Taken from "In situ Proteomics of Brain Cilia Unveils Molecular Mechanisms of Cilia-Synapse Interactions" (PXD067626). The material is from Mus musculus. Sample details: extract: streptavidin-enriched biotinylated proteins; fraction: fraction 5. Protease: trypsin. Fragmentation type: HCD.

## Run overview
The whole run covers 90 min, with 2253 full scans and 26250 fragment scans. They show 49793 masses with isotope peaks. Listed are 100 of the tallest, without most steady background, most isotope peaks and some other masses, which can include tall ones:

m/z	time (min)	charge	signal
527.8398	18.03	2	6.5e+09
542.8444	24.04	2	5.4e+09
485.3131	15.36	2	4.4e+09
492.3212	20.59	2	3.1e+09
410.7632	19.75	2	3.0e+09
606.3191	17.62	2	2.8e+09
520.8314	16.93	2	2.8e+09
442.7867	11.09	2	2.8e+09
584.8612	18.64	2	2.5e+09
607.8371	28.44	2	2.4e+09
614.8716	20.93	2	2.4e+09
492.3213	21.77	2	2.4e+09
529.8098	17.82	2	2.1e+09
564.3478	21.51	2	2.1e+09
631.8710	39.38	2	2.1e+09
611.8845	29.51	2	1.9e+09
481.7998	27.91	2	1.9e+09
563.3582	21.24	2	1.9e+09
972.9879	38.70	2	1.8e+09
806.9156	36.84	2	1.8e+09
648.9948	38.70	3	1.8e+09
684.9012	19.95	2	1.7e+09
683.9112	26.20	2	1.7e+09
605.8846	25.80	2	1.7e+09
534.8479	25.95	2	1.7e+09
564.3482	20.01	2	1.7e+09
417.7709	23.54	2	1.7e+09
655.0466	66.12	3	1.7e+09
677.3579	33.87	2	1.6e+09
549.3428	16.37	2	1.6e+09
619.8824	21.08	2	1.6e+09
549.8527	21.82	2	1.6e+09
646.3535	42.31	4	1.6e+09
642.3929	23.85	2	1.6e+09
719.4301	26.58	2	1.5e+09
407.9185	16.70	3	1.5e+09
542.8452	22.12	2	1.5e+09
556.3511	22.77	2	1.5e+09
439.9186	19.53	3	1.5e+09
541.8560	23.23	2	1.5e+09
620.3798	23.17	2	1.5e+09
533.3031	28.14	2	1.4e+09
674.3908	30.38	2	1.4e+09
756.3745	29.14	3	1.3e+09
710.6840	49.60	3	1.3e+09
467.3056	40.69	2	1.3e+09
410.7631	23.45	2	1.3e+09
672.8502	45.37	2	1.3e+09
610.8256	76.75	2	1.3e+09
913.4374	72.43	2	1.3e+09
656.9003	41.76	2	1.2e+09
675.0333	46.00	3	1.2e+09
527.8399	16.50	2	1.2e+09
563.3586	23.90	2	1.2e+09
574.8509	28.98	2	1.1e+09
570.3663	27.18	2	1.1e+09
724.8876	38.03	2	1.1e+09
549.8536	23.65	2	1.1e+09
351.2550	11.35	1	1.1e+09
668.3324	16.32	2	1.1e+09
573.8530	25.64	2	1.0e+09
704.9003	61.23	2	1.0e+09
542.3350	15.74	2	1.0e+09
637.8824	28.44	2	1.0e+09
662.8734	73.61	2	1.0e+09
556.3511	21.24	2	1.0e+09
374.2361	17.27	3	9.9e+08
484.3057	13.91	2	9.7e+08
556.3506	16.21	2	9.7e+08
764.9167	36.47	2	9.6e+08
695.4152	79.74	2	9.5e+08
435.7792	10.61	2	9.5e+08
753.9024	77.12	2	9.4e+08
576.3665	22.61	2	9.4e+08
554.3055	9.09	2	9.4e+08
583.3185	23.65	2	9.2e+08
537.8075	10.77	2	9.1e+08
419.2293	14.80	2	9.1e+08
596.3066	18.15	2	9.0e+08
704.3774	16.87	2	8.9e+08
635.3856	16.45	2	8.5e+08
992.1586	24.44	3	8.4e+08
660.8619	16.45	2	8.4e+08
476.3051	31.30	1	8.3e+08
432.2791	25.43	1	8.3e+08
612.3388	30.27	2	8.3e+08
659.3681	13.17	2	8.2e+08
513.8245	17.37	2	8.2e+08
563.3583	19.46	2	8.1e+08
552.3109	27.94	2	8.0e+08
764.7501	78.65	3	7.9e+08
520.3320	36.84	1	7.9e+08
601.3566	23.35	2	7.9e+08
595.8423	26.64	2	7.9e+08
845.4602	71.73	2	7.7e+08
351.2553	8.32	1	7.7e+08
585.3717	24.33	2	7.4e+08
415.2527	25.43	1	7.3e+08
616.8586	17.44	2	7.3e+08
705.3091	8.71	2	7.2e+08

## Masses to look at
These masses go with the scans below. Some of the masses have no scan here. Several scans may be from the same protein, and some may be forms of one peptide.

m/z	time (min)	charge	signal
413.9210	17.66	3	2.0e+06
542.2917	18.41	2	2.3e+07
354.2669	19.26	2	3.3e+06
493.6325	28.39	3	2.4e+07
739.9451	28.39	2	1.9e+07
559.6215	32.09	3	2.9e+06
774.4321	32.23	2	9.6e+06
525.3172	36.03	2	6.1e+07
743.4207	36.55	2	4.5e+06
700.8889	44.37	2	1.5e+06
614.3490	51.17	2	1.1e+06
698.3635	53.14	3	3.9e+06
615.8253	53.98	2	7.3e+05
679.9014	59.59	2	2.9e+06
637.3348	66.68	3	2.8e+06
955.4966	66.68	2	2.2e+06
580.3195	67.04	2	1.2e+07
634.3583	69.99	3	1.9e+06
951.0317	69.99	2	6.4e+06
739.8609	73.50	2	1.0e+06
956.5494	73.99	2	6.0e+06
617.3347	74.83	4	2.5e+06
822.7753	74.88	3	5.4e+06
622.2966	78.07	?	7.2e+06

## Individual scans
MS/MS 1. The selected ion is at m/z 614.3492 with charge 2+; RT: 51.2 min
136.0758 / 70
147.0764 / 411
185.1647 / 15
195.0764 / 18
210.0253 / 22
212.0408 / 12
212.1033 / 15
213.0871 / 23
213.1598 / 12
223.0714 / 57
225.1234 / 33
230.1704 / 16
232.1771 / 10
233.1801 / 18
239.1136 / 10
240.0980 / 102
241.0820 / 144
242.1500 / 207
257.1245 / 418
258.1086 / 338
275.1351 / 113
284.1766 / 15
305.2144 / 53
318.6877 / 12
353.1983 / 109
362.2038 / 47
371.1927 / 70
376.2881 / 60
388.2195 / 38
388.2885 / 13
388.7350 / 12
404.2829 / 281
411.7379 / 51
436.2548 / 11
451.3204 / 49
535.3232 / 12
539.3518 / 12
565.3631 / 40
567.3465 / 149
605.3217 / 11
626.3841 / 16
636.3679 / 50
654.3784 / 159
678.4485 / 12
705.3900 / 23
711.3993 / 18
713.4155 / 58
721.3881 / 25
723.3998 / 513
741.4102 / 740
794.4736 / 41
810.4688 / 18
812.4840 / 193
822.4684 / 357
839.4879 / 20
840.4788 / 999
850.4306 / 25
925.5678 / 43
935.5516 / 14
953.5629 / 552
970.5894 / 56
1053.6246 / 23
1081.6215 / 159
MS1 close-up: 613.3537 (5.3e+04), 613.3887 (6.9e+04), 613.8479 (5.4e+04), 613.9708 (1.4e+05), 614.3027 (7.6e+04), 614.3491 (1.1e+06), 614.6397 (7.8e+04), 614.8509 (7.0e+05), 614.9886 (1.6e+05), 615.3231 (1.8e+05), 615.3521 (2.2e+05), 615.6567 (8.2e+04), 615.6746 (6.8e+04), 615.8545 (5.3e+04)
Potential peptides:
1. [+304.2071]-VYSSVLQQ - almost certain
Identified fragments: b(5)+ at 840.4788, b(4)+ at 741.4102, b(6)+ at 953.5629, b(4)-H2O+ at 723.3998, y(2)-H2O+ at 257.1245, y(1)+ at 147.0764, b(5)-H2O+ at 822.4684, y(2)-NH3+ at 258.1086, b(1)+ at 404.2829, LQ internal at 242.1500, a(5)+ at 812.4840, b(3)+ at 654.3784, b(7)+ at 1081.6215, b(2)+ at 567.3465, y(2)+ at 275.1351, Y immonium at 136.0758, y(3)-NH3+ at 371.1927, a(1)+ at 376.2881, a(4)+ at 713.4155, cleaved tag at 305.2144, b(3)-H2O+ at 636.3679, a(6)+ at 925.5678, y(3)+ at 388.2195, a(7)+ at 1053.6246, a(3)+ at 626.3841, VL-CO internal at 185.1647, b(6)-H2O+ at 935.5516, a(2)+ at 539.3518, VL internal at 213.1598

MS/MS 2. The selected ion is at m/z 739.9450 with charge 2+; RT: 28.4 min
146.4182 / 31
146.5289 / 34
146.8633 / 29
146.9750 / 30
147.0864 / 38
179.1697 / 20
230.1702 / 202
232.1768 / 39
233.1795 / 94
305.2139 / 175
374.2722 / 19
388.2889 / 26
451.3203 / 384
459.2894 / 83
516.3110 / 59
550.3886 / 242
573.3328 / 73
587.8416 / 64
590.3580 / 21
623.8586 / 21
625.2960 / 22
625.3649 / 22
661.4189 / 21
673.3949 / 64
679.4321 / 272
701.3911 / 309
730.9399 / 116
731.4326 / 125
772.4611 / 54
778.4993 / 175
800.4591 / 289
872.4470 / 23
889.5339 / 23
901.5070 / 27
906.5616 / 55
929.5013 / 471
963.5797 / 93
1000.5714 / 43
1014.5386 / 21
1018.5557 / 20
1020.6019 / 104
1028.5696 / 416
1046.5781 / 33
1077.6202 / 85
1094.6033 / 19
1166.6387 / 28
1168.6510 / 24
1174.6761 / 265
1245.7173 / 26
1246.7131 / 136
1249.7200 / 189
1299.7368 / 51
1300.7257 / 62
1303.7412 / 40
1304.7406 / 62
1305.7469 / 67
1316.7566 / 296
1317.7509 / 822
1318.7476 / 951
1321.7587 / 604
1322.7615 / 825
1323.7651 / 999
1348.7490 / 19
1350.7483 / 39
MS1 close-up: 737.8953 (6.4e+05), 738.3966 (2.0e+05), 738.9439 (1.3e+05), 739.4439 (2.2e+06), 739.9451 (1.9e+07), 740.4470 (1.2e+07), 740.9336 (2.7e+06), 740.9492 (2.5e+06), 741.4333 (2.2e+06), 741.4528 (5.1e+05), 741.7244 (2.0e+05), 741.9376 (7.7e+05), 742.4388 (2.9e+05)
Potential peptides:
1. [+304.2071]-PGGGQVEVK[+304.2071] - almost certain
Identified fragments: b(7)+ at 929.5013, b(8)+ at 1028.5696, y(1)+ at 451.3203, b(5)+ at 701.3911, b(6)+ at 800.4591, y(3)+ at 679.4321, y(2)+ at 550.3886, cleaved tag at 305.2139, y(4)+ at 778.4993, precursor-NH3++ at 731.4326, precursor-H2O++ at 730.9399, y(7)+ at 1020.6019, y(6)+ at 963.5797, y(8)+ at 1077.6202, b(2)+ at 459.2894, b(4)+ at 573.3328, a(5)+ at 673.3949, b(3)+ at 516.3110, y(5)+ at 906.5616, a(6)+ at 772.4611, a(8)+ at 1000.5714, a(7)+ at 901.5070, y(5)-NH3+ at 889.5339, y(3)-H2O+ at 661.4189, a(1)+ at 374.2722

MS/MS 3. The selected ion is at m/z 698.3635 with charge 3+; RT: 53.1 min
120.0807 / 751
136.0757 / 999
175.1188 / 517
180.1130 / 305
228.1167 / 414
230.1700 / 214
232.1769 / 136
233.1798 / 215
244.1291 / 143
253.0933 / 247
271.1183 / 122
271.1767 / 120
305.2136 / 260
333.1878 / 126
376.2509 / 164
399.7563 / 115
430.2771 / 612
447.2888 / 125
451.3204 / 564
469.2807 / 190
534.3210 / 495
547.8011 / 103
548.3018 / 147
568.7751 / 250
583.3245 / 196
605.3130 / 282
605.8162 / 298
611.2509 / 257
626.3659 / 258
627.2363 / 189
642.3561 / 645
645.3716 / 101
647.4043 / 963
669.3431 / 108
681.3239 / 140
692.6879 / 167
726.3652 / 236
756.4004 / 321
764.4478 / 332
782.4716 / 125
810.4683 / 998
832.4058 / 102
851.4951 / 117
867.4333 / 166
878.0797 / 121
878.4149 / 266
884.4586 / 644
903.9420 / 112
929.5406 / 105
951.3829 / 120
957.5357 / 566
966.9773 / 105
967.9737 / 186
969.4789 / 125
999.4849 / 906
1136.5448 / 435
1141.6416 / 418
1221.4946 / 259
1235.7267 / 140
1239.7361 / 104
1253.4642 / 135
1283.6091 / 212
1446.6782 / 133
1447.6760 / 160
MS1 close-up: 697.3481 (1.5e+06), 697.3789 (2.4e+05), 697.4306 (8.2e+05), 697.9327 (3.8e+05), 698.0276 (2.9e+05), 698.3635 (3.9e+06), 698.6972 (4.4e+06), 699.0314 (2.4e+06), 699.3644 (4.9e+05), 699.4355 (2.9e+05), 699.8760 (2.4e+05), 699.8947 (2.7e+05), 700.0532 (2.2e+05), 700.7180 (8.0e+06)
Potential peptides:
1. [+304.2071]-AASIYFHDQNPDAALR - almost certain
Identified fragments: Y immonium at 136.0757, b(5)+ at 810.4683, b(4)+ at 647.4043, y(9)+ at 999.4849, F immonium at 120.0807, y(6)+ at 642.3561, y(8)+ at 884.4586, y(4)+ at 430.2771, b(6)+ at 957.5357, y(1)+ at 175.1188, b(3)+ at 534.3210, y(10)+ at 1136.5448, y(7)+ at 756.4004, b(8)++ isotope at 605.8162, b(8)++ at 605.3130, cleaved tag at 305.2136, y(10)++ at 568.7751, HD internal at 253.0933, b(10)++ at 726.3652, y(11)+ at 1283.6091, precursor-NH3+++ at 692.6879, y(8)-NH3+ at 867.4333, b(1)+ at 376.2509, y(12)+ isotope at 1447.6760, y(12)+ at 1446.6782, a(5)+ at 782.4716, b(2)+ at 447.2888, y(2)-NH3+ at 271.1767, b(9)++ at 669.3431, a(6)+ at 929.5406, b(7)++ at 547.8011, b(12)++ at 832.4058

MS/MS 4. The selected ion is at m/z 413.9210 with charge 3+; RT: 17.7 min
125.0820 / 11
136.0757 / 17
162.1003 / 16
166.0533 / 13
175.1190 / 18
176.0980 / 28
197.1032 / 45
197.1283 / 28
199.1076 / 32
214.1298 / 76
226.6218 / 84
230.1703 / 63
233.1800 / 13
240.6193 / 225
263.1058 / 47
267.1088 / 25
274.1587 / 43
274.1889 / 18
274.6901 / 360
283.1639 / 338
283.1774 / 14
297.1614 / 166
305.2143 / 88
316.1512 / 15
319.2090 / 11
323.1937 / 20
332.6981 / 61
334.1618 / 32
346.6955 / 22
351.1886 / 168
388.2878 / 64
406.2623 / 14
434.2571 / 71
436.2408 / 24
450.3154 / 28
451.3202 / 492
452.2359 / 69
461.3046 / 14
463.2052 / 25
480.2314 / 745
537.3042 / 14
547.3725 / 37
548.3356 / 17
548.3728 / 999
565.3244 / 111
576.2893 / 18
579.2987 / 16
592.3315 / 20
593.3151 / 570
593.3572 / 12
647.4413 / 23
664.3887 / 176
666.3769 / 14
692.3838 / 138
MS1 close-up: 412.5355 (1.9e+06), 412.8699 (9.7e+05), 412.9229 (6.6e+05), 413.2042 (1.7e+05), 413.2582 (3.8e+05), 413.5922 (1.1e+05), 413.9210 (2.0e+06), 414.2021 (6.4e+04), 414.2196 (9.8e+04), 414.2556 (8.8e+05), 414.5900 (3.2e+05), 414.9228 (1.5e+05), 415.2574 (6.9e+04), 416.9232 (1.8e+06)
Potential peptides:
1. GRHEIVPK[+304.2071] - almost certain
Identified fragments: y(2)+ at 548.3728, b(4)+ at 480.2314, b(5)+ at 593.3151, y(1)+ at 451.3202, y(2)++ at 274.6901, b(4)++ at 240.6193, a(6)+ at 664.3887, b(3)+ at 351.1886, b(5)++ at 297.1614, b(6)+ at 692.3838, a(5)+ at 565.3244, cleaved tag at 305.2143, b(2)+ at 214.1298, a(4)+ at 452.2359, b(2)-NH3+ at 197.1032, b(3)-NH3+ at 334.1618, VP internal at 197.1283, b(3)++ at 176.0980, b(4)-NH3+ at 463.2052, HE internal at 267.1088, y(3)+ at 647.4413, b(6)++ at 346.6955, a(3)+ at 323.1937, b(5)-NH3+ at 576.2893

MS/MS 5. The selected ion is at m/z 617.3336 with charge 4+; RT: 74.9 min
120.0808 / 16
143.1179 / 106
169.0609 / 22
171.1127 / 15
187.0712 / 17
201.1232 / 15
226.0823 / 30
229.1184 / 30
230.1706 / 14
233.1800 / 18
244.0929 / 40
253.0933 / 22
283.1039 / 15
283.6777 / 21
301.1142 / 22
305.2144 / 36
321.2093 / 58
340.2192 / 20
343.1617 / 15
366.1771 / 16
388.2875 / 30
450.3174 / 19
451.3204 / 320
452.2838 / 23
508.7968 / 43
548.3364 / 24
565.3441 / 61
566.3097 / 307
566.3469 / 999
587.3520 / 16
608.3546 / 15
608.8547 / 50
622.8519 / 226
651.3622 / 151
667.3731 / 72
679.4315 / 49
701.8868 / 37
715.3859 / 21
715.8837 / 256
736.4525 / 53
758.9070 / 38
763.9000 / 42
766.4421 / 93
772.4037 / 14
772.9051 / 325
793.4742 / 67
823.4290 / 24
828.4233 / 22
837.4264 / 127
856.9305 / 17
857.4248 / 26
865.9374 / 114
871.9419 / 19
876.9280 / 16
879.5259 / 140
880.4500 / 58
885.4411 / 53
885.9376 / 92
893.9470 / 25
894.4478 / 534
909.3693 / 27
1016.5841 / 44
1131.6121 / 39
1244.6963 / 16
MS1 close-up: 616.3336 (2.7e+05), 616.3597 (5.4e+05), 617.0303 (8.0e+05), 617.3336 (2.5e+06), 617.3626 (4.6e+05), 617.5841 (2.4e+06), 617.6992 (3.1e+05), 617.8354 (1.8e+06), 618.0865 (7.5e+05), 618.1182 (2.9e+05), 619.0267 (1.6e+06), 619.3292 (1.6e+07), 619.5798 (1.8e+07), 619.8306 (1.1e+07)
Potential peptides:
1. [+304.2071]-FSQVLHDIGENEGGIDK[+304.2071] - almost certain
Identified fragments: y(2)+ at 566.3469, b(14)++ at 894.4478, b(11)++ at 772.9051, y(1)+ at 451.3204, b(7)++ at 566.3097, b(10)++ at 715.8837, b(8)++ at 622.8519, b(9)++ at 651.3622, b(5)+ at 879.5259, b(12)++ at 837.4264, b(13)++ at 865.9374, IG-CO internal at 143.1179, b(4)+ at 766.4421, b(14)-NH3++ at 885.9376, b(3)+ at 667.3731, y(5)+ at 793.4742, y(4)+ at 736.4525, b(14)-H2O++ at 885.4411, y(3)+ at 679.4315, b(6)+ at 1016.5841, b(6)++ at 508.7968, b(11)-H2O++ at 763.9000, EN internal at 244.0929, b(7)+ at 1131.6121, cleaved tag at 305.2144, EN-H2O internal at 226.0823, DI internal at 229.1184, b(13)-NH3++ at 857.4248, y(2)-H2O+ at 548.3364, b(1)+ at 452.2838, GEN internal at 301.1142, GE-H2O internal at 169.0609, b(12)-H2O++ at 828.4233, HD internal at 253.0933, y(2)++ at 283.6777, y(3)++ at 340.2192, GE internal at 187.0712, b(13)-H2O++ at 856.9305, F immonium at 120.0808, LHD internal at 366.1771, b(8)+ at 1244.6963, GEN-H2O internal at 283.1039, GGID internal at 343.1617, IG internal at 171.1127, DI-CO internal at 201.1232

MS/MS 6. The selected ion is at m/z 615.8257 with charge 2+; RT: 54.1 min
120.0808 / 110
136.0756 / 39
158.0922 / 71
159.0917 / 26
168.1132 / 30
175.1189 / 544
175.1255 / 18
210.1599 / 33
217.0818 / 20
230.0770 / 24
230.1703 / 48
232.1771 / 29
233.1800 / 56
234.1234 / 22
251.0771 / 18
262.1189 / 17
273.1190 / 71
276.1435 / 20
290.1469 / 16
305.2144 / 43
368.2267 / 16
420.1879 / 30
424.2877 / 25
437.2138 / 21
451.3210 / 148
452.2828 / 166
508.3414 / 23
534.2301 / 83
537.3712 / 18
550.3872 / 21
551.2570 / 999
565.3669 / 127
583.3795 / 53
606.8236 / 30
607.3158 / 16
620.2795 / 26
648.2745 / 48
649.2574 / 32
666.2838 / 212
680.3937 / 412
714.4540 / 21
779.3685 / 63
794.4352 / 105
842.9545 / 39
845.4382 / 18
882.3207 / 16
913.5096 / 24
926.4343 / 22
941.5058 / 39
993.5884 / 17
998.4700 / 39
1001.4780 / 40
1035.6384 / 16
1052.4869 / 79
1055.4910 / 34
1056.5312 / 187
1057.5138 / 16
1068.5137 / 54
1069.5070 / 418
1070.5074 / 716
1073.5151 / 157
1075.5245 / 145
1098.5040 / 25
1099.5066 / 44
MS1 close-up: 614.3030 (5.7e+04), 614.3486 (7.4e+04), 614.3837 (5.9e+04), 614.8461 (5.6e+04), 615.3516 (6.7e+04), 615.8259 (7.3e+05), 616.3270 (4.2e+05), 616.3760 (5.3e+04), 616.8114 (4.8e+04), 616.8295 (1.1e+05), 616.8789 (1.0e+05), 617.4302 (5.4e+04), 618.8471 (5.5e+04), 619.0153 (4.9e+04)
Potential peptides:
1. [+304.2071]-FLN[+0.9840]NFDR - almost certain
Identified fragments: y(4)+ at 551.2570, y(1)+ at 175.1189, b(3)+ at 680.3937, y(5)+ at 666.2838, b(6)+ at 1056.5312, b(1)+ at 452.2828, b(2)+ at 565.3669, F immonium at 120.0808, b(4)+ at 794.4352, y(4)-NH3+ at 534.2301, y(1)-NH3+ at 158.0922, y(2)-NH3+ at 273.1190, y(6)+ at 779.3685, y(5)-H2O+ at 648.2745, cleaved tag at 305.2144, b(5)+ at 941.5058, y(5)-NH3+ at 649.2574, y(3)-NH3+ at 420.1879, precursor-H2O++ at 606.8236, a(1)+ at 424.2877, N[+0.9840]N internal at 230.0770, a(5)+ at 913.5096, NF-CO internal at 234.1234, y(3)+ at 437.2138, a(2)+ at 537.3712, NF internal at 262.1189, y(2)+ at 290.1469, precursor-NH3++ at 607.3158

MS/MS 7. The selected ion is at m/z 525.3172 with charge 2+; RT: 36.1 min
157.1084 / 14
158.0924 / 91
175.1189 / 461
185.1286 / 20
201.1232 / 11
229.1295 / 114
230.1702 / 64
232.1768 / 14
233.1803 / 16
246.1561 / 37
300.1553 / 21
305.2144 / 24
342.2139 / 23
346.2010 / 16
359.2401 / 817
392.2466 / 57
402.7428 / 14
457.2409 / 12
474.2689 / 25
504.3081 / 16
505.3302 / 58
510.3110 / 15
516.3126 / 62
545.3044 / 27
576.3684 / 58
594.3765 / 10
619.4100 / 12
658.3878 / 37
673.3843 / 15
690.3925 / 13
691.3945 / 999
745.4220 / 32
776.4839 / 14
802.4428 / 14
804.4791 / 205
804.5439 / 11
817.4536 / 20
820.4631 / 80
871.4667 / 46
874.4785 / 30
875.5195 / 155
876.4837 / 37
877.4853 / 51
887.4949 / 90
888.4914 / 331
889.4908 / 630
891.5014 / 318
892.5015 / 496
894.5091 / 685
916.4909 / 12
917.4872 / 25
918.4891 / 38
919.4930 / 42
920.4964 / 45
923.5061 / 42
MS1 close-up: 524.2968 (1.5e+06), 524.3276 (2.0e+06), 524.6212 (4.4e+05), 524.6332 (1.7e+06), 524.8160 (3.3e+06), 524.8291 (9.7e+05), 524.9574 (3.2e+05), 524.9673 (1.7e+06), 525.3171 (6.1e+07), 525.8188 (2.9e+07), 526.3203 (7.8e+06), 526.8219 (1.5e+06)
Potential peptides:
1. [+304.2071]-SLADIAR - almost certain
Identified fragments: b(4)+ at 691.3945, y(3)+ at 359.2401, y(1)+ at 175.1189, b(5)+ at 804.4791, b(6)+ at 875.5195, y(2)-NH3+ at 229.1295, y(1)-NH3+ at 158.0924, precursor-H2O++ at 516.3126, b(2)+ at 505.3302, b(3)+ at 576.3684, b(1)+ at 392.2466, y(2)+ at 246.1561, y(6)+ at 658.3878, y(5)+ at 545.3044, y(4)+ at 474.2689, cleaved tag at 305.2144, y(3)-NH3+ at 342.2139, LAD internal at 300.1553, LA internal at 185.1286, b(4)-H2O+ at 673.3843, y(1)-H2O+ at 157.1084, a(5)+ at 776.4839, y(4)-NH3+ at 457.2409

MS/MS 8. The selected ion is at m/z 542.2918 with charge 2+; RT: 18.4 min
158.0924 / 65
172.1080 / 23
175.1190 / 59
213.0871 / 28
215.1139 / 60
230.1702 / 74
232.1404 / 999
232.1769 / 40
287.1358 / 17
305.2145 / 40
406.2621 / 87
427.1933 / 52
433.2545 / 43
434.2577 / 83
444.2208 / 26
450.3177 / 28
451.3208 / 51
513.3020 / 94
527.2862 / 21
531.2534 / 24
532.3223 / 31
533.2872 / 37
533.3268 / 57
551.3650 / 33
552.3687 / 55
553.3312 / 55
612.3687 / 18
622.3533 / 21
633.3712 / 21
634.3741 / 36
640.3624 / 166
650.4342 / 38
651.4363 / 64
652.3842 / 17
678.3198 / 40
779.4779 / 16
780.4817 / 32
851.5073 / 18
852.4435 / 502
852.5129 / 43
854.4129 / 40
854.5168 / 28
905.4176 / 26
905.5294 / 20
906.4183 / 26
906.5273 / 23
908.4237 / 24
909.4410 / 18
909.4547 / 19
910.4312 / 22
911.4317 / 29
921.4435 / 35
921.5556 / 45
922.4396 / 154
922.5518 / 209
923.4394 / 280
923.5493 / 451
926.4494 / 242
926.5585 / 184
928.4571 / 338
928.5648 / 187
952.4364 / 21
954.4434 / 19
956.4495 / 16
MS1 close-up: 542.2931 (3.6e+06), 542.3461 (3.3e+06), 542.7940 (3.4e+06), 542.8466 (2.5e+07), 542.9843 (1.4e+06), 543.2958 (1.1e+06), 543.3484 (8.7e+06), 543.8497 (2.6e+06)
Potential peptides:
1. [+304.2071]-TFSPDGR - highly likely
Identified fragments: y(2)+ at 232.1404, b(5)+ at 852.4435, b(3)+ at 640.3624, b(1)+ at 406.2621, y(1)-NH3+ at 158.0924, y(2)-NH3+ at 215.1139, y(1)+ at 175.1190, b(2)+ at 553.3312, y(4)-NH3+ at 427.1933, cleaved tag at 305.2145, y(6)+ at 678.3198, precursor-H2O++ at 533.2872, y(4)+ at 444.2208, y(5)+ at 531.2534, b(3)-H2O+ at 622.3533, a(3)+ at 612.3687

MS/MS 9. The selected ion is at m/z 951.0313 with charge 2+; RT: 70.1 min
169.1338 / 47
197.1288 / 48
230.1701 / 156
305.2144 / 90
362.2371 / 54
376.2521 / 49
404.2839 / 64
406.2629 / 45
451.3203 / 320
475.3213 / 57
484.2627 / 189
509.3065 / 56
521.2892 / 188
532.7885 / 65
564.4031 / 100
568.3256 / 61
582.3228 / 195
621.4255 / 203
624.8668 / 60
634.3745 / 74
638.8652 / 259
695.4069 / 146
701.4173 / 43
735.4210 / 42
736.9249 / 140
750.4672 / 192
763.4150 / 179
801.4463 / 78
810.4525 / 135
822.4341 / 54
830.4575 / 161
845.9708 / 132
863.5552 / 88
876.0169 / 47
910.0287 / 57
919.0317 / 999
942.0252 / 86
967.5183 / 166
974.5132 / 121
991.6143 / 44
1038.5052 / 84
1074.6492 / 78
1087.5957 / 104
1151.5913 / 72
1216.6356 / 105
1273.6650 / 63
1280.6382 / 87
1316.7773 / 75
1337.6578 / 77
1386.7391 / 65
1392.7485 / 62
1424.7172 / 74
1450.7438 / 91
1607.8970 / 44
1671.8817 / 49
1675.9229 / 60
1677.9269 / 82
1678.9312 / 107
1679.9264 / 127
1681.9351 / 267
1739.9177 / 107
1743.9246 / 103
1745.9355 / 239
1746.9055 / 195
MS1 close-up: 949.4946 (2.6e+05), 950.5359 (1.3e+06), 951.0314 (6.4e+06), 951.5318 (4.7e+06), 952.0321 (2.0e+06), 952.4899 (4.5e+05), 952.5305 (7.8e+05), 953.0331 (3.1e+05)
Potential peptides:
1. [+304.2071]-TDLEM[+15.9949]QIEGLK[+304.2071] - almost certain
Identified fragments: precursor-CH4SO++ at 919.0317, y(1)+ at 451.3203, y(3)+ at 621.4255, y(4)+ at 750.4672, b(2)+ at 521.2892, b(4)+ at 763.4150, b(6)-CH4SO+ at 974.5132, b(8)-CH4SO+ at 1216.6356, b(7)-CH4SO+ at 1087.5957, y(2)+ at 564.4031, b(10)+ at 1450.7438, cleaved tag at 305.2144, y(5)+ at 863.5552, b(8)+ at 1280.6382, precursor-H2O++ at 942.0252, b(6)+ at 1038.5052, y(7)-CH4SO+ at 1074.6492, b(9)+ at 1337.6578, y(9)-CH4SO+ at 1316.7773, b(3)+ at 634.3745, b(7)+ at 1151.5913, b(10)-CH4SO+ at 1386.7391, b(9)-CH4SO+ at 1273.6650, b(1)+ at 406.2629, y(6)+ at 991.6143, a(4)+ at 735.4210

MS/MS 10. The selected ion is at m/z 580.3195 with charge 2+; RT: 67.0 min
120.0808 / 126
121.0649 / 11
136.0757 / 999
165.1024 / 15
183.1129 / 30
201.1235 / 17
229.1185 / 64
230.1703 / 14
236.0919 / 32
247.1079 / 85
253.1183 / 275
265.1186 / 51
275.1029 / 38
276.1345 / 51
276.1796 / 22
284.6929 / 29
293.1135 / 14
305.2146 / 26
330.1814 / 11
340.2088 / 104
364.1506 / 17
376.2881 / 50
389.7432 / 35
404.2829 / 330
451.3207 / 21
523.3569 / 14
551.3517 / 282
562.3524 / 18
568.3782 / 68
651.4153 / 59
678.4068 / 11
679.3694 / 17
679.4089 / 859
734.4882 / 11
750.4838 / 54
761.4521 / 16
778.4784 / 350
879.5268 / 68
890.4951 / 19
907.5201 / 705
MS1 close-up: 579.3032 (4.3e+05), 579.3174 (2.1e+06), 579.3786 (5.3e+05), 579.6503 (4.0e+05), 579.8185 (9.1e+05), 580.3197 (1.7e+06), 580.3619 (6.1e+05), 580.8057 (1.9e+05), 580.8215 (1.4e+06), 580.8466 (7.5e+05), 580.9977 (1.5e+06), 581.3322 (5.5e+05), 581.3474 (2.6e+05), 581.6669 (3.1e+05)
Potential peptides:
1. [+304.2071]-VFQVEYA - highly likely
Identified fragments: Y immonium at 136.0757, b(3)+ at 679.4089, b(5)+ at 907.5201, b(4)+ at 778.4784, b(1)+ at 404.2829, b(2)+ at 551.3517, y(2)+ at 253.1183, F immonium at 120.0808, a(5)+ at 879.5268, VE internal at 229.1185, a(3)+ at 651.4153, a(4)+ at 750.4838, EY-CO internal at 265.1186, FQ internal at 276.1345, a(1)+ at 376.2881, EY-H2O internal at 275.1029, cleaved tag at 305.2146, b(5)-NH3+ at 890.4951, y(3)-H2O+ at 364.1506, VE-CO internal at 201.1235, b(4)-NH3+ at 761.4521, a(2)+ at 523.3569, EY internal at 293.1135

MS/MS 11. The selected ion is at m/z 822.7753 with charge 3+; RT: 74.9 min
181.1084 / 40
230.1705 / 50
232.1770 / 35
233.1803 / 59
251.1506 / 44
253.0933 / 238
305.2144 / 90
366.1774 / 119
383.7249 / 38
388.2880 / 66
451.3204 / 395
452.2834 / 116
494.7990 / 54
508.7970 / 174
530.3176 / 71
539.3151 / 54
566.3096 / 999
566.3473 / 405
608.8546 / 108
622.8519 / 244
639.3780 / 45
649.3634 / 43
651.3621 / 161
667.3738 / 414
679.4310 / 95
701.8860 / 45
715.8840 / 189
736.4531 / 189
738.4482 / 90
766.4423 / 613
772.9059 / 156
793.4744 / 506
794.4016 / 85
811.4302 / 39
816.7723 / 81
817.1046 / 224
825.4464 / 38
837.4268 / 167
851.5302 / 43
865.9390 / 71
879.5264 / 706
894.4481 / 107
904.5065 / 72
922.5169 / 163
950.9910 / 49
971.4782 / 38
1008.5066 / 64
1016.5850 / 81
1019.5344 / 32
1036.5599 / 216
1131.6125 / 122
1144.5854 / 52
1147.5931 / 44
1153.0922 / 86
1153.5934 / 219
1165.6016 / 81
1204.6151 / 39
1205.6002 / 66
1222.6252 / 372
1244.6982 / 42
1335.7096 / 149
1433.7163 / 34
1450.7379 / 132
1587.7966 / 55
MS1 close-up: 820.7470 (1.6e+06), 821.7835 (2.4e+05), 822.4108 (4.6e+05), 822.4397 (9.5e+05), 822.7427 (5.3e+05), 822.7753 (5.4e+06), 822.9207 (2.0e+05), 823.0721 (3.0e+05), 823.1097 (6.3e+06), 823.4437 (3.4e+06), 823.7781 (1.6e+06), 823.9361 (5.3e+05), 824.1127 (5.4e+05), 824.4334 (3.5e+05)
The same neutral mass as scan 5, in a different charge state and at about the same time. Shared peaks include scan 5's b(12)++, b(13)++, b(14)++, y(1)+, y(2)+, y(3)+, y(4)+ and y(5)+.
Potential peptides:
1. [+304.2071]-FSQVLHDIGENEGGIDK[+304.2071] - almost certain
Identified fragments: b(7)++ at 566.3096, b(5)+ at 879.5264, b(4)+ at 766.4423, y(5)+ at 793.4744, b(3)+ at 667.3738, y(2)+ at 566.3473, y(1)+ at 451.3204, y(9)+ at 1222.6252, b(8)++ at 622.8519, HD internal at 253.0933, precursor-NH3+++ at 817.1046, y(7)+ at 1036.5599, b(10)++ at 715.8840, y(4)+ at 736.4531, b(6)++ at 508.7970, b(12)++ at 837.4268, y(6)+ at 922.5169, b(9)++ at 651.3621, b(11)++ at 772.9059, y(10)+ at 1335.7096, y(11)+ at 1450.7379, b(7)+ at 1131.6125, LHD internal at 366.1774, b(1)+ at 452.2834, b(14)++ at 894.4481, y(3)+ at 679.4310, cleaved tag at 305.2144, a(4)+ at 738.4482, y(12)++ at 794.4016, y(8)+ at 1165.6016, precursor-H2O+++ at 816.7723, b(6)+ at 1016.5850, y(6)-H2O+ at 904.5065, b(13)++ at 865.9390, y(9)-NH3+ at 1205.6002, b(16)++ at 1008.5066, y(12)+ at 1587.7966, b(2)+ at 539.3151, b(15)++ at 950.9910, a(3)+ at 639.3780, y(8)-H2O+ at 1147.5931, LH internal at 251.1506, a(5)+ at 851.5302, b(3)-H2O+ at 649.3634, b(8)+ at 1244.6982, y(9)-H2O+ at 1204.6151, y(11)-NH3+ at 1433.7163, y(7)-NH3+ at 1019.5344

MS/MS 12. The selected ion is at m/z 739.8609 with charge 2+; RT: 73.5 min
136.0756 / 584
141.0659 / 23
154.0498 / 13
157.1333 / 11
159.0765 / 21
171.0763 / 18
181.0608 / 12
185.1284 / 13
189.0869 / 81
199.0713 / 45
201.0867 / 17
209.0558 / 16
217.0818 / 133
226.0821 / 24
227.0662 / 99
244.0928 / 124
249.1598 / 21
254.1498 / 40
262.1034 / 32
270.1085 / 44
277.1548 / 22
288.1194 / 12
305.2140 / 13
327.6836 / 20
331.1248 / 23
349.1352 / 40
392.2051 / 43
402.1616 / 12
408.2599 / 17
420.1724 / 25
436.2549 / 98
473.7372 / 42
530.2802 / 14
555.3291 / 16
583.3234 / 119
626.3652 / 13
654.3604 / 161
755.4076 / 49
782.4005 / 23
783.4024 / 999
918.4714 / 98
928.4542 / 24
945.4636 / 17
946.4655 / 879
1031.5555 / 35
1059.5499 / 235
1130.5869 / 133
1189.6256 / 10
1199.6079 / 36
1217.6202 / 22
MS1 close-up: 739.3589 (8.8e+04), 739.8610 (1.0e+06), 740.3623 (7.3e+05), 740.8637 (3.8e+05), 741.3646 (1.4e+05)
Potential peptides:
1. [+304.2071]-MFAEYLASEN - almost certain
Identified fragments: b(4)+ at 783.4024, b(5)+ at 946.4655, Y immonium at 136.0756, b(6)+ at 1059.5499, b(3)+ at 654.3604, SE internal at 217.0818, b(7)+ at 1130.5869, y(2)-H2O+ at 244.0928, b(2)+ at 583.3234, b(1)+ at 436.2549, a(5)+ at 918.4714, SE-CO internal at 189.0869, a(4)+ at 755.4076, SE-H2O internal at 199.0713, ASE-H2O internal at 270.1085, y(3)+ at 349.1352, b(8)-H2O+ at 1199.6079, a(6)+ at 1031.5555, y(2)+ at 262.1034, y(4)+ at 420.1724, b(5)-H2O+ at 928.4542, y(3)-H2O+ at 331.1248, AS-H2O internal at 141.0659, b(8)+ at 1217.6202, YL internal at 277.1548, AS internal at 159.0765, YL-CO internal at 249.1598, AE internal at 201.0867, a(1)+ at 408.2599, a(2)+ at 555.3291, a(3)+ at 626.3652, cleaved tag at 305.2140, LA internal at 185.1284, ASE internal at 288.1194, y(4)-H2O+ at 402.1616, LA-CO internal at 157.1333, a(8)+ at 1189.6256

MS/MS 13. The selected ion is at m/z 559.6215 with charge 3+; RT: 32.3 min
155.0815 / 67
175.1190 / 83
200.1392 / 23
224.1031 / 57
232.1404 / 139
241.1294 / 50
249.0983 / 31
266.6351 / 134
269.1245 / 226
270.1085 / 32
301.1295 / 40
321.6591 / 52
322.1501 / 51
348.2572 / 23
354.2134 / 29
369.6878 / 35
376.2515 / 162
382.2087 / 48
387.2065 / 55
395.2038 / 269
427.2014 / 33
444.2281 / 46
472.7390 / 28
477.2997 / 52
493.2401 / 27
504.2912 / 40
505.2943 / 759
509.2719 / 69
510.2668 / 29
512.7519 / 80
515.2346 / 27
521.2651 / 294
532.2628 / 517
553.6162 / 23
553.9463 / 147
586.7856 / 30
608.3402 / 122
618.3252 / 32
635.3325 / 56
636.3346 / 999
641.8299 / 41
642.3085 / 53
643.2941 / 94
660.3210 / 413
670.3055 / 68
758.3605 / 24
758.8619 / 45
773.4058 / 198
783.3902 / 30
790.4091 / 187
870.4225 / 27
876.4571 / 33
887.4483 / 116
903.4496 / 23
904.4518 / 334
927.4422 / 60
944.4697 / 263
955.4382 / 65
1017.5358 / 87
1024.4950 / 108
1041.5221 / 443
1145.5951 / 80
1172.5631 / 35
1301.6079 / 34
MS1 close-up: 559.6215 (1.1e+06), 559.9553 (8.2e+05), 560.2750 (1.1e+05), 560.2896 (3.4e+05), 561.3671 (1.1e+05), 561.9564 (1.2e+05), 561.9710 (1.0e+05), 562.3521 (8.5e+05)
Potential peptides:
1. [+304.2071]-AEMPGNLQHYGR - almost certain
Identified fragments: b(3)+ at 636.3346, b(2)+ at 505.2943, y(4)+ at 532.2628, y(9)+ at 1041.5221, y(5)+ at 660.3210, b(6)+ at 904.4518, y(9)++ at 521.2651, y(3)+ at 395.2038, y(8)+ at 944.4697, PGN internal at 269.1245, y(6)+ at 773.4058, b(5)+ at 790.4091, b(1)+ at 376.2515, precursor-NH3+++ at 553.9463, y(2)+ at 232.1404, y(4)++ at 266.6351, a(3)+ at 608.3402, y(7)+ at 887.4483, y(9)-NH3+ at 1024.4950, y(5)-NH3+ at 643.2941, b(7)+ at 1017.5358, y(1)+ at 175.1190, y(9)-NH3++ at 512.7519, b(8)+ at 1145.5951, PG internal at 155.0815, y(8)-NH3+ at 927.4422, y(6)++ at 387.2065, a(2)+ at 477.2997, y(5)-NH3++ at 322.1501, PGNL internal at 382.2087, y(7)++ at 444.2281, b(9)++ at 641.8299, HY internal at 301.1295, y(10)+ at 1172.5631, y(11)+ at 1301.6079, a(6)+ at 876.4571, b(3)-H2O+ at 618.3252, y(10)++ at 586.7856, PGNLQ internal at 510.2668, y(8)++ at 472.7390, y(4)-NH3+ at 515.2346, y(7)-NH3+ at 870.4225, precursor-H2O+++ at 553.6162, a(1)+ at 348.2572

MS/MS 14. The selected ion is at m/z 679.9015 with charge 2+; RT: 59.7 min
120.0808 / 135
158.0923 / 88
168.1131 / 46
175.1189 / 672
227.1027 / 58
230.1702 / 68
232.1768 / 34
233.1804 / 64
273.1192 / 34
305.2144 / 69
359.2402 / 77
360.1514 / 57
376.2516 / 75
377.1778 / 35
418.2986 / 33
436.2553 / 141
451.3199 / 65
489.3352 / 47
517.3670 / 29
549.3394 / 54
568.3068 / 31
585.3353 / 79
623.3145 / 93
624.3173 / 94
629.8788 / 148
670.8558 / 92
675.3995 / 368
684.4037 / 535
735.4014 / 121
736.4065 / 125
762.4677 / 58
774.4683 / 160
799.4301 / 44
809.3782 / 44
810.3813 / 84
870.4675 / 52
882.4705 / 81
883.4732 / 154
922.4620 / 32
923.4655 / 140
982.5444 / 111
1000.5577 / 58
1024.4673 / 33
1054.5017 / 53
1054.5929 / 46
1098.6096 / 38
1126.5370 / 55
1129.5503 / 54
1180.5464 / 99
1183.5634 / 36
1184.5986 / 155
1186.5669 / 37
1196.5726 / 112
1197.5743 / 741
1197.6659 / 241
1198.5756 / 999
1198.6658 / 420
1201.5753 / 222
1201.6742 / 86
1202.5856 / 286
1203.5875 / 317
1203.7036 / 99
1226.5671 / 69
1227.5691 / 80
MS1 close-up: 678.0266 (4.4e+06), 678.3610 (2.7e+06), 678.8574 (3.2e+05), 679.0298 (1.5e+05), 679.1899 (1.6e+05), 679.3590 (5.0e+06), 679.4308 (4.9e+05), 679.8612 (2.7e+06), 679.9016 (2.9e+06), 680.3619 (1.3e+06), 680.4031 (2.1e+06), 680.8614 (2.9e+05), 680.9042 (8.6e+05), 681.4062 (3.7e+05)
Potential peptides:
1. [+304.2071]-ALADVPELAR - almost certain
Identified fragments: y(1)+ at 175.1189, y(6)+ at 684.4037, b(4)+ at 675.3995, b(5)+ at 774.4683, b(7)-H2O+ at 982.5444, y(1)-NH3+ at 158.0923, y(5)+ at 585.3353, y(3)+ at 359.2402, b(1)+ at 376.2516, cleaved tag at 305.2144, b(7)+ at 1000.5577, y(8)+ at 870.4675, b(2)+ at 489.3352, y(7)+ at 799.4301, y(5)-NH3+ at 568.3068

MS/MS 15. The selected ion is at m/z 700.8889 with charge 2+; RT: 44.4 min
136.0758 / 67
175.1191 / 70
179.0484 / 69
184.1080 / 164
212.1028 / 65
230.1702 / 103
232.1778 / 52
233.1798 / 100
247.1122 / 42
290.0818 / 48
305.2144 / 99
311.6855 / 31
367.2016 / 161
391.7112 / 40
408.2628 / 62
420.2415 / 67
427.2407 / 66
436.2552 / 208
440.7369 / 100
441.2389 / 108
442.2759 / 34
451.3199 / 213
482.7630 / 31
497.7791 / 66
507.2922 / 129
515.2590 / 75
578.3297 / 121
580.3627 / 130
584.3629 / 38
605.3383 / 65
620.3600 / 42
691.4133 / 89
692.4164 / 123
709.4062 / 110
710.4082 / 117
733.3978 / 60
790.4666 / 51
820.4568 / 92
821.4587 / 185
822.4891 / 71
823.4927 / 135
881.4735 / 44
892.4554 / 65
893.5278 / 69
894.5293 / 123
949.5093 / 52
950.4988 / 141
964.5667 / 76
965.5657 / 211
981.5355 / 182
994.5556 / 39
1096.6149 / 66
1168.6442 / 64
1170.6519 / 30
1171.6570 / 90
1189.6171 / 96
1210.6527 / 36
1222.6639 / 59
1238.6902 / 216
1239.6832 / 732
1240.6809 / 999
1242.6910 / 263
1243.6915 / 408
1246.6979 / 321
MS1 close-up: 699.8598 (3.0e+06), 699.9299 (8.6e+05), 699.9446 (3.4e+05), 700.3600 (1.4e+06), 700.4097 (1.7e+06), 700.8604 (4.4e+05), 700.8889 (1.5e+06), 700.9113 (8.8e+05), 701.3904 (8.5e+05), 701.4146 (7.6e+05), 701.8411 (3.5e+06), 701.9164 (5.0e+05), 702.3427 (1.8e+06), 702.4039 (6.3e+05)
Potential peptides:
1. [+304.2071]-DLSIGYSSVR - about even
Identified fragments: y(9)+ at 981.5355, cleaved tag at 305.2144, y(1)+ at 175.1191, Y immonium at 136.0758, b(1)+ at 420.2415, b(5)+ at 790.4666, b(3)+ at 620.3600, y(9)-NH3++ at 482.7630

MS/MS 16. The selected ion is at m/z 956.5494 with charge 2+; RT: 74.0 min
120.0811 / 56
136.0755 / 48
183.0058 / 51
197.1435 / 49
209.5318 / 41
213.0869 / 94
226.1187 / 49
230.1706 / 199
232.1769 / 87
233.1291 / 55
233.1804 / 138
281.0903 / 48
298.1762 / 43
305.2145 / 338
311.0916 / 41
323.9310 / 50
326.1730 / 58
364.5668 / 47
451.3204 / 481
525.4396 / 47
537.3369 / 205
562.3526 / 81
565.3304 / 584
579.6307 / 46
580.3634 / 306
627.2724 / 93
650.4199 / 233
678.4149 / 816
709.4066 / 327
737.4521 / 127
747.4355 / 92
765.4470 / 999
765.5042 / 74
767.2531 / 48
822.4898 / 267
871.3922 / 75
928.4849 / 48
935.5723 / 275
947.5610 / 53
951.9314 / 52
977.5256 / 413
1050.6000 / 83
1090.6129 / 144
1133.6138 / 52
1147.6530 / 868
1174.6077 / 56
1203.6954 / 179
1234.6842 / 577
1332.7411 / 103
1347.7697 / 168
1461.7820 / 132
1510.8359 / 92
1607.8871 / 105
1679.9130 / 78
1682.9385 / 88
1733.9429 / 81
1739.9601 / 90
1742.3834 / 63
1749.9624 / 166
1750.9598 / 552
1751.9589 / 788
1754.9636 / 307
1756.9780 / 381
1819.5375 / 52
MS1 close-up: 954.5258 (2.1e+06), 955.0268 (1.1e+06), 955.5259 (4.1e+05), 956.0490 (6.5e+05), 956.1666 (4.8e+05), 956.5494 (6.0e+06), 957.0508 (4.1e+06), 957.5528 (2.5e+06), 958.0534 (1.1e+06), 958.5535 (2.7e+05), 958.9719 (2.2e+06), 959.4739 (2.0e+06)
Potential peptides:
1. [+304.2071]-PYLSPDILEEK[+304.2071] - almost certain
Identified fragments: b(4)+ at 765.4470, y(7)+ at 1147.6530, b(3)+ at 678.4149, b(2)+ at 565.3304, y(8)+ at 1234.6842, y(1)+ at 451.3204, b(6)+ at 977.5256, cleaved tag at 305.2145, y(3)+ at 709.4066, y(2)+ at 580.3634, y(5)+ at 935.5723, y(4)+ at 822.4898, a(3)+ at 650.4199, a(2)+ at 537.3369, b(8)+ at 1203.6954, y(9)+ at 1347.7697, b(7)+ at 1090.6129, b(10)+ at 1461.7820, a(4)+ at 737.4521, b(9)+ at 1332.7411, PD internal at 213.0869, b(4)-H2O+ at 747.4355, y(10)+ at 1510.8359, y(6)+ at 1050.6000, y(2)-H2O+ at 562.3526, PDI internal at 326.1730, Y immonium at 136.0755, LSP internal at 298.1762

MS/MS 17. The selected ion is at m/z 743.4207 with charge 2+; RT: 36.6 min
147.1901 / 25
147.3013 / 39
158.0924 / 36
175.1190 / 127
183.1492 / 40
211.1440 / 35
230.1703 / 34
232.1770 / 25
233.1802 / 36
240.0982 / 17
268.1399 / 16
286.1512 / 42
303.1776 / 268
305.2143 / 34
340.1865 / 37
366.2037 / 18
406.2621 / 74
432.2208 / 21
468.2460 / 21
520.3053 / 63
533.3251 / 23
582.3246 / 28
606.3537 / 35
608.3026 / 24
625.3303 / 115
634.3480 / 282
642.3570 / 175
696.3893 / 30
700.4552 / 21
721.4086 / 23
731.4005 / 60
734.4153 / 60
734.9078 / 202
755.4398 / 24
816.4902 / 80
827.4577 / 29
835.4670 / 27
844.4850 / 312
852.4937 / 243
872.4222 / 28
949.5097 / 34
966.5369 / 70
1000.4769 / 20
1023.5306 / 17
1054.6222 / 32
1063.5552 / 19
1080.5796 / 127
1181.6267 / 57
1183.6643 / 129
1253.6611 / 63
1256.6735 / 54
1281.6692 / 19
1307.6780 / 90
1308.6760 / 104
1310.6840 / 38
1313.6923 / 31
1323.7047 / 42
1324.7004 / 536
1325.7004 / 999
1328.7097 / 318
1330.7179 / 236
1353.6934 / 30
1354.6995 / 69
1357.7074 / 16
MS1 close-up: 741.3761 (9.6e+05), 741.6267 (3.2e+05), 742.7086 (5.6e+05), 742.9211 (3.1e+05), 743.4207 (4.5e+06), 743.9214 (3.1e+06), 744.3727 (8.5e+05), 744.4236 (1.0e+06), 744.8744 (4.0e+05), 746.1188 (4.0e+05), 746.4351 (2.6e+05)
Potential peptides:
1. [+304.2071]-TNNPLPLEQR - almost certain
Identified fragments: b(5)+ at 844.4850, b(3)+ at 634.3480, y(2)+ at 303.1776, y(7)+ at 852.4937, precursor-NH3++ at 734.9078, y(5)+ at 642.3570, b(8)+ at 1183.6643, y(9)+ at 1080.5796, y(1)+ at 175.1190, y(5)-NH3+ at 625.3303, a(5)+ at 816.4902, b(1)+ at 406.2621, y(8)+ at 966.5369, b(2)+ at 520.3053, precursor-H2O++ at 734.4153, b(4)+ at 731.4005, y(2)-NH3+ at 286.1512, PL-CO internal at 183.1492, PLE internal at 340.1865, y(1)-NH3+ at 158.0924, a(3)+ at 606.3537, PL internal at 211.1440, y(8)-NH3+ at 949.5097, cleaved tag at 305.2143, b(7)+ at 1054.6222, b(5)-NH3+ at 827.4577, y(7)-NH3+ at 835.4670, y(6)+ at 755.4398, PLEQ internal at 468.2460, y(3)+ at 432.2208, y(9)-NH3+ at 1063.5552

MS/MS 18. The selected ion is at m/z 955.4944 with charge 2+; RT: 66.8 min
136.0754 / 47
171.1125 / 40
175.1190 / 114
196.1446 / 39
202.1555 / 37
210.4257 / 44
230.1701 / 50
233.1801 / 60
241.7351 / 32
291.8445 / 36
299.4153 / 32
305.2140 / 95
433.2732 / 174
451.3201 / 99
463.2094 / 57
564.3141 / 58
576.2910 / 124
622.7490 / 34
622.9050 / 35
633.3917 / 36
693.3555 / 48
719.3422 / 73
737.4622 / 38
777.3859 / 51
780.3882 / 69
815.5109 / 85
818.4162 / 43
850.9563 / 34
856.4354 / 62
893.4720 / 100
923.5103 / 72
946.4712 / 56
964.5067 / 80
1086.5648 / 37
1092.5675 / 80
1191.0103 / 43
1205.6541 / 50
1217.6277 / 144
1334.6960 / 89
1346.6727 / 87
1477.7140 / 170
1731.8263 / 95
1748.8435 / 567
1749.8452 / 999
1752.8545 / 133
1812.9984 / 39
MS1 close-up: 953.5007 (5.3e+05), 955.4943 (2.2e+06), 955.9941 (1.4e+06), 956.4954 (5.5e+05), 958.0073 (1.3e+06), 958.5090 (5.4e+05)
Potential peptides:
1. [+304.2071]-QMESLAQLELC[+57.0215]QR - almost certain
Identified fragments: b(1)+ at 433.2732, y(12)+ at 1477.7140, y(10)+ at 1217.6277, y(4)+ at 576.2910, y(1)+ at 175.1190, b(5)+ at 893.4720, cleaved tag at 305.2140, b(9)+ at 1334.6960, y(11)+ at 1346.6727, b(6)+ at 964.5067, b(7)+ at 1092.5675, b(4)+ at 780.3882, b(2)+ at 564.3141, y(3)+ at 463.2094, y(7)+ at 946.4712, b(8)+ at 1205.6541, b(3)+ at 693.3555, y(6)+ at 818.4162

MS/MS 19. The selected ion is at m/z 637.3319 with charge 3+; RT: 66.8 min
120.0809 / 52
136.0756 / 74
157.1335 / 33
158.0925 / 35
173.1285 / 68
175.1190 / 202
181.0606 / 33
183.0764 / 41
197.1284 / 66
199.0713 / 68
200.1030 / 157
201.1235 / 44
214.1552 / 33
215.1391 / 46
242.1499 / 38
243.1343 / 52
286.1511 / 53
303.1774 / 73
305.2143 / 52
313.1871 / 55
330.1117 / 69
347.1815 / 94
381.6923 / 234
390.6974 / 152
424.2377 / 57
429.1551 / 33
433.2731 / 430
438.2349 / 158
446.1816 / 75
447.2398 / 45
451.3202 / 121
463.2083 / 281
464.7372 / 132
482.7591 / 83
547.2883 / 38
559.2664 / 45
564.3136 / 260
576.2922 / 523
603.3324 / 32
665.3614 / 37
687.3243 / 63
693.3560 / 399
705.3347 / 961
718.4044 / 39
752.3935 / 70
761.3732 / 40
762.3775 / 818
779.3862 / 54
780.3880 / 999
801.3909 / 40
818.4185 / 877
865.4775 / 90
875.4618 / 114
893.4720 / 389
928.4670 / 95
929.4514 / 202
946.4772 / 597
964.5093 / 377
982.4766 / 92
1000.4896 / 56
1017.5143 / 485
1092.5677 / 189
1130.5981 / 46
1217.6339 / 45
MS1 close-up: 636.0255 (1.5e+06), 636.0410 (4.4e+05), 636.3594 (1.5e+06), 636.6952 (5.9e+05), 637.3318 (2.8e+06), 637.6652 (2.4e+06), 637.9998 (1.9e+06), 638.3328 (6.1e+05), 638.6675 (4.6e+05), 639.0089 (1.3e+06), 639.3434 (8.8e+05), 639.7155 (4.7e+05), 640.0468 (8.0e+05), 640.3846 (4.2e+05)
Same neutral mass as scan 18, in a different charge state and at about the same time. Recurring here: scan 18's b(6)+, b(7)+, y(1)+, y(3)+, y(4)+, y(6)+, y(7)+ and y(10)+.
Potential peptides:
1. [+304.2071]-QMESLAQLELC[+57.0215]QR - almost certain
Identified fragments: b(4)+ at 780.3880, y(5)+ at 705.3347, y(6)+ at 818.4185, b(4)-H2O+ at 762.3775, y(7)+ at 946.4772, y(4)+ at 576.2922, y(8)+ at 1017.5143, b(1)+ at 433.2731, b(3)+ at 693.3560, b(5)+ at 893.4720, b(6)+ at 964.5093, y(3)+ at 463.2083, b(2)+ at 564.3136, y(1)+ at 175.1190, y(7)-NH3+ at 929.4514, b(7)+ at 1092.5677, AQ internal at 200.1030, y(7)-H2O++ at 464.7372, b(5)-H2O+ at 875.4618, y(7)-H2O+ at 928.4670, a(5)+ at 865.4775, y(3)-NH3+ at 446.1816, y(2)+ at 303.1774, a(4)+ at 752.3935, SL-CO internal at 173.1285, y(5)-H2O+ at 687.3243, y(8)-NH3+ at 1000.4896, LAQ internal at 313.1871, y(2)-NH3+ at 286.1511, cleaved tag at 305.2143, LE internal at 243.1343, LE-CO internal at 215.1391, y(9)+ at 1130.5981, y(4)-NH3+ at 559.2664, y(10)+ at 1217.6339, SL internal at 201.1235, y(6)-NH3+ at 801.3909, b(2)-NH3+ at 547.2883, QL internal at 242.1499, a(3)+ at 665.3614, y(1)-NH3+ at 158.0925, QL-CO internal at 214.1552

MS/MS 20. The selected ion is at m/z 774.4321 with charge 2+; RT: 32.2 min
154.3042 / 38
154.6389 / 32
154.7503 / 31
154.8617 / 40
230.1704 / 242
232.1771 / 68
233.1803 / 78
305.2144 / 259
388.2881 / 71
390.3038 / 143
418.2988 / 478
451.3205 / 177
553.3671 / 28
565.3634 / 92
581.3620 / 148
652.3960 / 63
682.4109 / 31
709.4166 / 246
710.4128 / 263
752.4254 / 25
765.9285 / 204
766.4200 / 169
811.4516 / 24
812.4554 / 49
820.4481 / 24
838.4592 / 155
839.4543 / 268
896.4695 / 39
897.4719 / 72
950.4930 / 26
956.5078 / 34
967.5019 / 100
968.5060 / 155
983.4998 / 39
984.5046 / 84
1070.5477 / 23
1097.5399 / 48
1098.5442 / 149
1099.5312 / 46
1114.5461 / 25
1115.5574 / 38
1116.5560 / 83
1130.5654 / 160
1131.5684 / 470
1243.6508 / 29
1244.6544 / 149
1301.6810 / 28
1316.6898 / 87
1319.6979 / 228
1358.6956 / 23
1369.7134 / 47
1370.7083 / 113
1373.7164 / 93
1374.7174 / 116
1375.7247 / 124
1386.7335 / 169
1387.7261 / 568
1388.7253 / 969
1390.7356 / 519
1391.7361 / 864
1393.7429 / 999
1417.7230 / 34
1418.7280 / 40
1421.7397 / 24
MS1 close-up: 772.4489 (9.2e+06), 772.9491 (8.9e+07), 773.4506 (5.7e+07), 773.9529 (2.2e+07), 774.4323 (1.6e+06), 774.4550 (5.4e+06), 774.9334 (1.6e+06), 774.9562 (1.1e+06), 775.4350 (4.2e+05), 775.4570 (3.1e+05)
Potential peptides:
1. [+304.2071]-LYEEGSNK[+304.2071] - almost certain
Identified fragments: b(1)+ at 418.2988, b(4)+ at 839.4543, cleaved tag at 305.2144, y(4)+ at 709.4166, y(1)+ at 451.3205, y(7)+ at 1130.5654, y(5)+ at 838.4592, b(2)+ at 581.3620, a(1)+ at 390.3038, y(6)+ at 967.5019, y(2)+ at 565.3634, y(3)+ at 652.3960, b(7)+ at 1097.5399, b(5)+ at 896.4695, b(6)+ at 983.4998, a(3)+ at 682.4109, a(2)+ at 553.3671, a(4)+ at 811.4516, y(5)-H2O+ at 820.4481

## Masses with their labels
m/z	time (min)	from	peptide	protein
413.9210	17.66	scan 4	GRHEIVPK[+304.2071]	Psma3
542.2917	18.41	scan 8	[+304.2071]-TFSPDGR	Psma3
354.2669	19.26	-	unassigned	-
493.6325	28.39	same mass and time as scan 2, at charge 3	[+304.2071]-PGGGQVEVK[+304.2071]	Mapt
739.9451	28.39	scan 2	[+304.2071]-PGGGQVEVK[+304.2071]	Mapt
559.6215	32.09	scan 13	[+304.2071]-AEMPGNLQHYGR	Ccz1
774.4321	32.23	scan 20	[+304.2071]-LYEEGSNK[+304.2071]	Psma3
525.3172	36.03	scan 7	[+304.2071]-SLADIAR	Psma3
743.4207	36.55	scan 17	[+304.2071]-TNNPLPLEQR	Xpo7
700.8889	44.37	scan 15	[+304.2071]-DLSIGYSSVR (only a guess)	Xpo7, if the peptide is right
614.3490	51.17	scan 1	[+304.2071]-VYSSVLQQ	Ccz1
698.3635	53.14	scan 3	[+304.2071]-AASIYFHDQNPDAALR	Cope
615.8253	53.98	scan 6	[+304.2071]-FLN[+0.9840]NFDR	Gbe1
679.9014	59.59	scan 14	[+304.2071]-ALADVPELAR	Gbe1
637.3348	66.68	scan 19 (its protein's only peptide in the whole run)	[+304.2071]-QMESLAQLELC[+57.0215]QR	Fry (rests on one peptide)
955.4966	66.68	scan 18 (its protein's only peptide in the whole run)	[+304.2071]-QMESLAQLELC[+57.0215]QR	Fry (rests on one peptide)
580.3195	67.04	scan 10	[+304.2071]-VFQVEYA	Psma3
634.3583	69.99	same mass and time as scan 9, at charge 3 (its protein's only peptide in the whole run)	[+304.2071]-TDLEM[+15.9949]QIEGLK[+304.2071]	KRT16 of Homo sapiens (or a close relative), a contaminant (rests on one peptide)
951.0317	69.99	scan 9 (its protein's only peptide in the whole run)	[+304.2071]-TDLEM[+15.9949]QIEGLK[+304.2071]	KRT16 of Homo sapiens (or a close relative), a contaminant (rests on one peptide)
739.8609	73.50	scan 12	[+304.2071]-MFAEYLASEN	Cope
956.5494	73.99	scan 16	[+304.2071]-PYLSPDILEEK[+304.2071]	Atl3
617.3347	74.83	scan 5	[+304.2071]-FSQVLHDIGENEGGIDK[+304.2071]	Gbe1
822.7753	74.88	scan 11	[+304.2071]-FSQVLHDIGENEGGIDK[+304.2071]	Gbe1
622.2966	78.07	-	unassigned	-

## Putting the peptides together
- Scans 1 and 13: 2 peptides of Vacuolar fusion protein CCZ1 homolog (Ccz1, Q8C1Y8). These scans cover residues 131-138 and 268-279 of its 480 residues.
- Scans 3 and 12: 2 peptides of Coatomer subunit epsilon (Cope, O89079). These scans cover residues 86-95 and 123-138 of its 308 residues.
- Scans 4, 7, 8, 10 and 20: 5 peptides of Proteasome subunit alpha type-3 (Psma3, O70435). These scans cover residues 14-27, 58-65, 87-93 and 223-230 of its 255 residues.
- Scans 5, 6, 11 and 14: 3 peptides of 1,4-alpha-glucan-branching enzyme (Gbe1, Q9D6Y9). These scans cover residues 21-30, 52-68 and 579-585 of its 702 residues.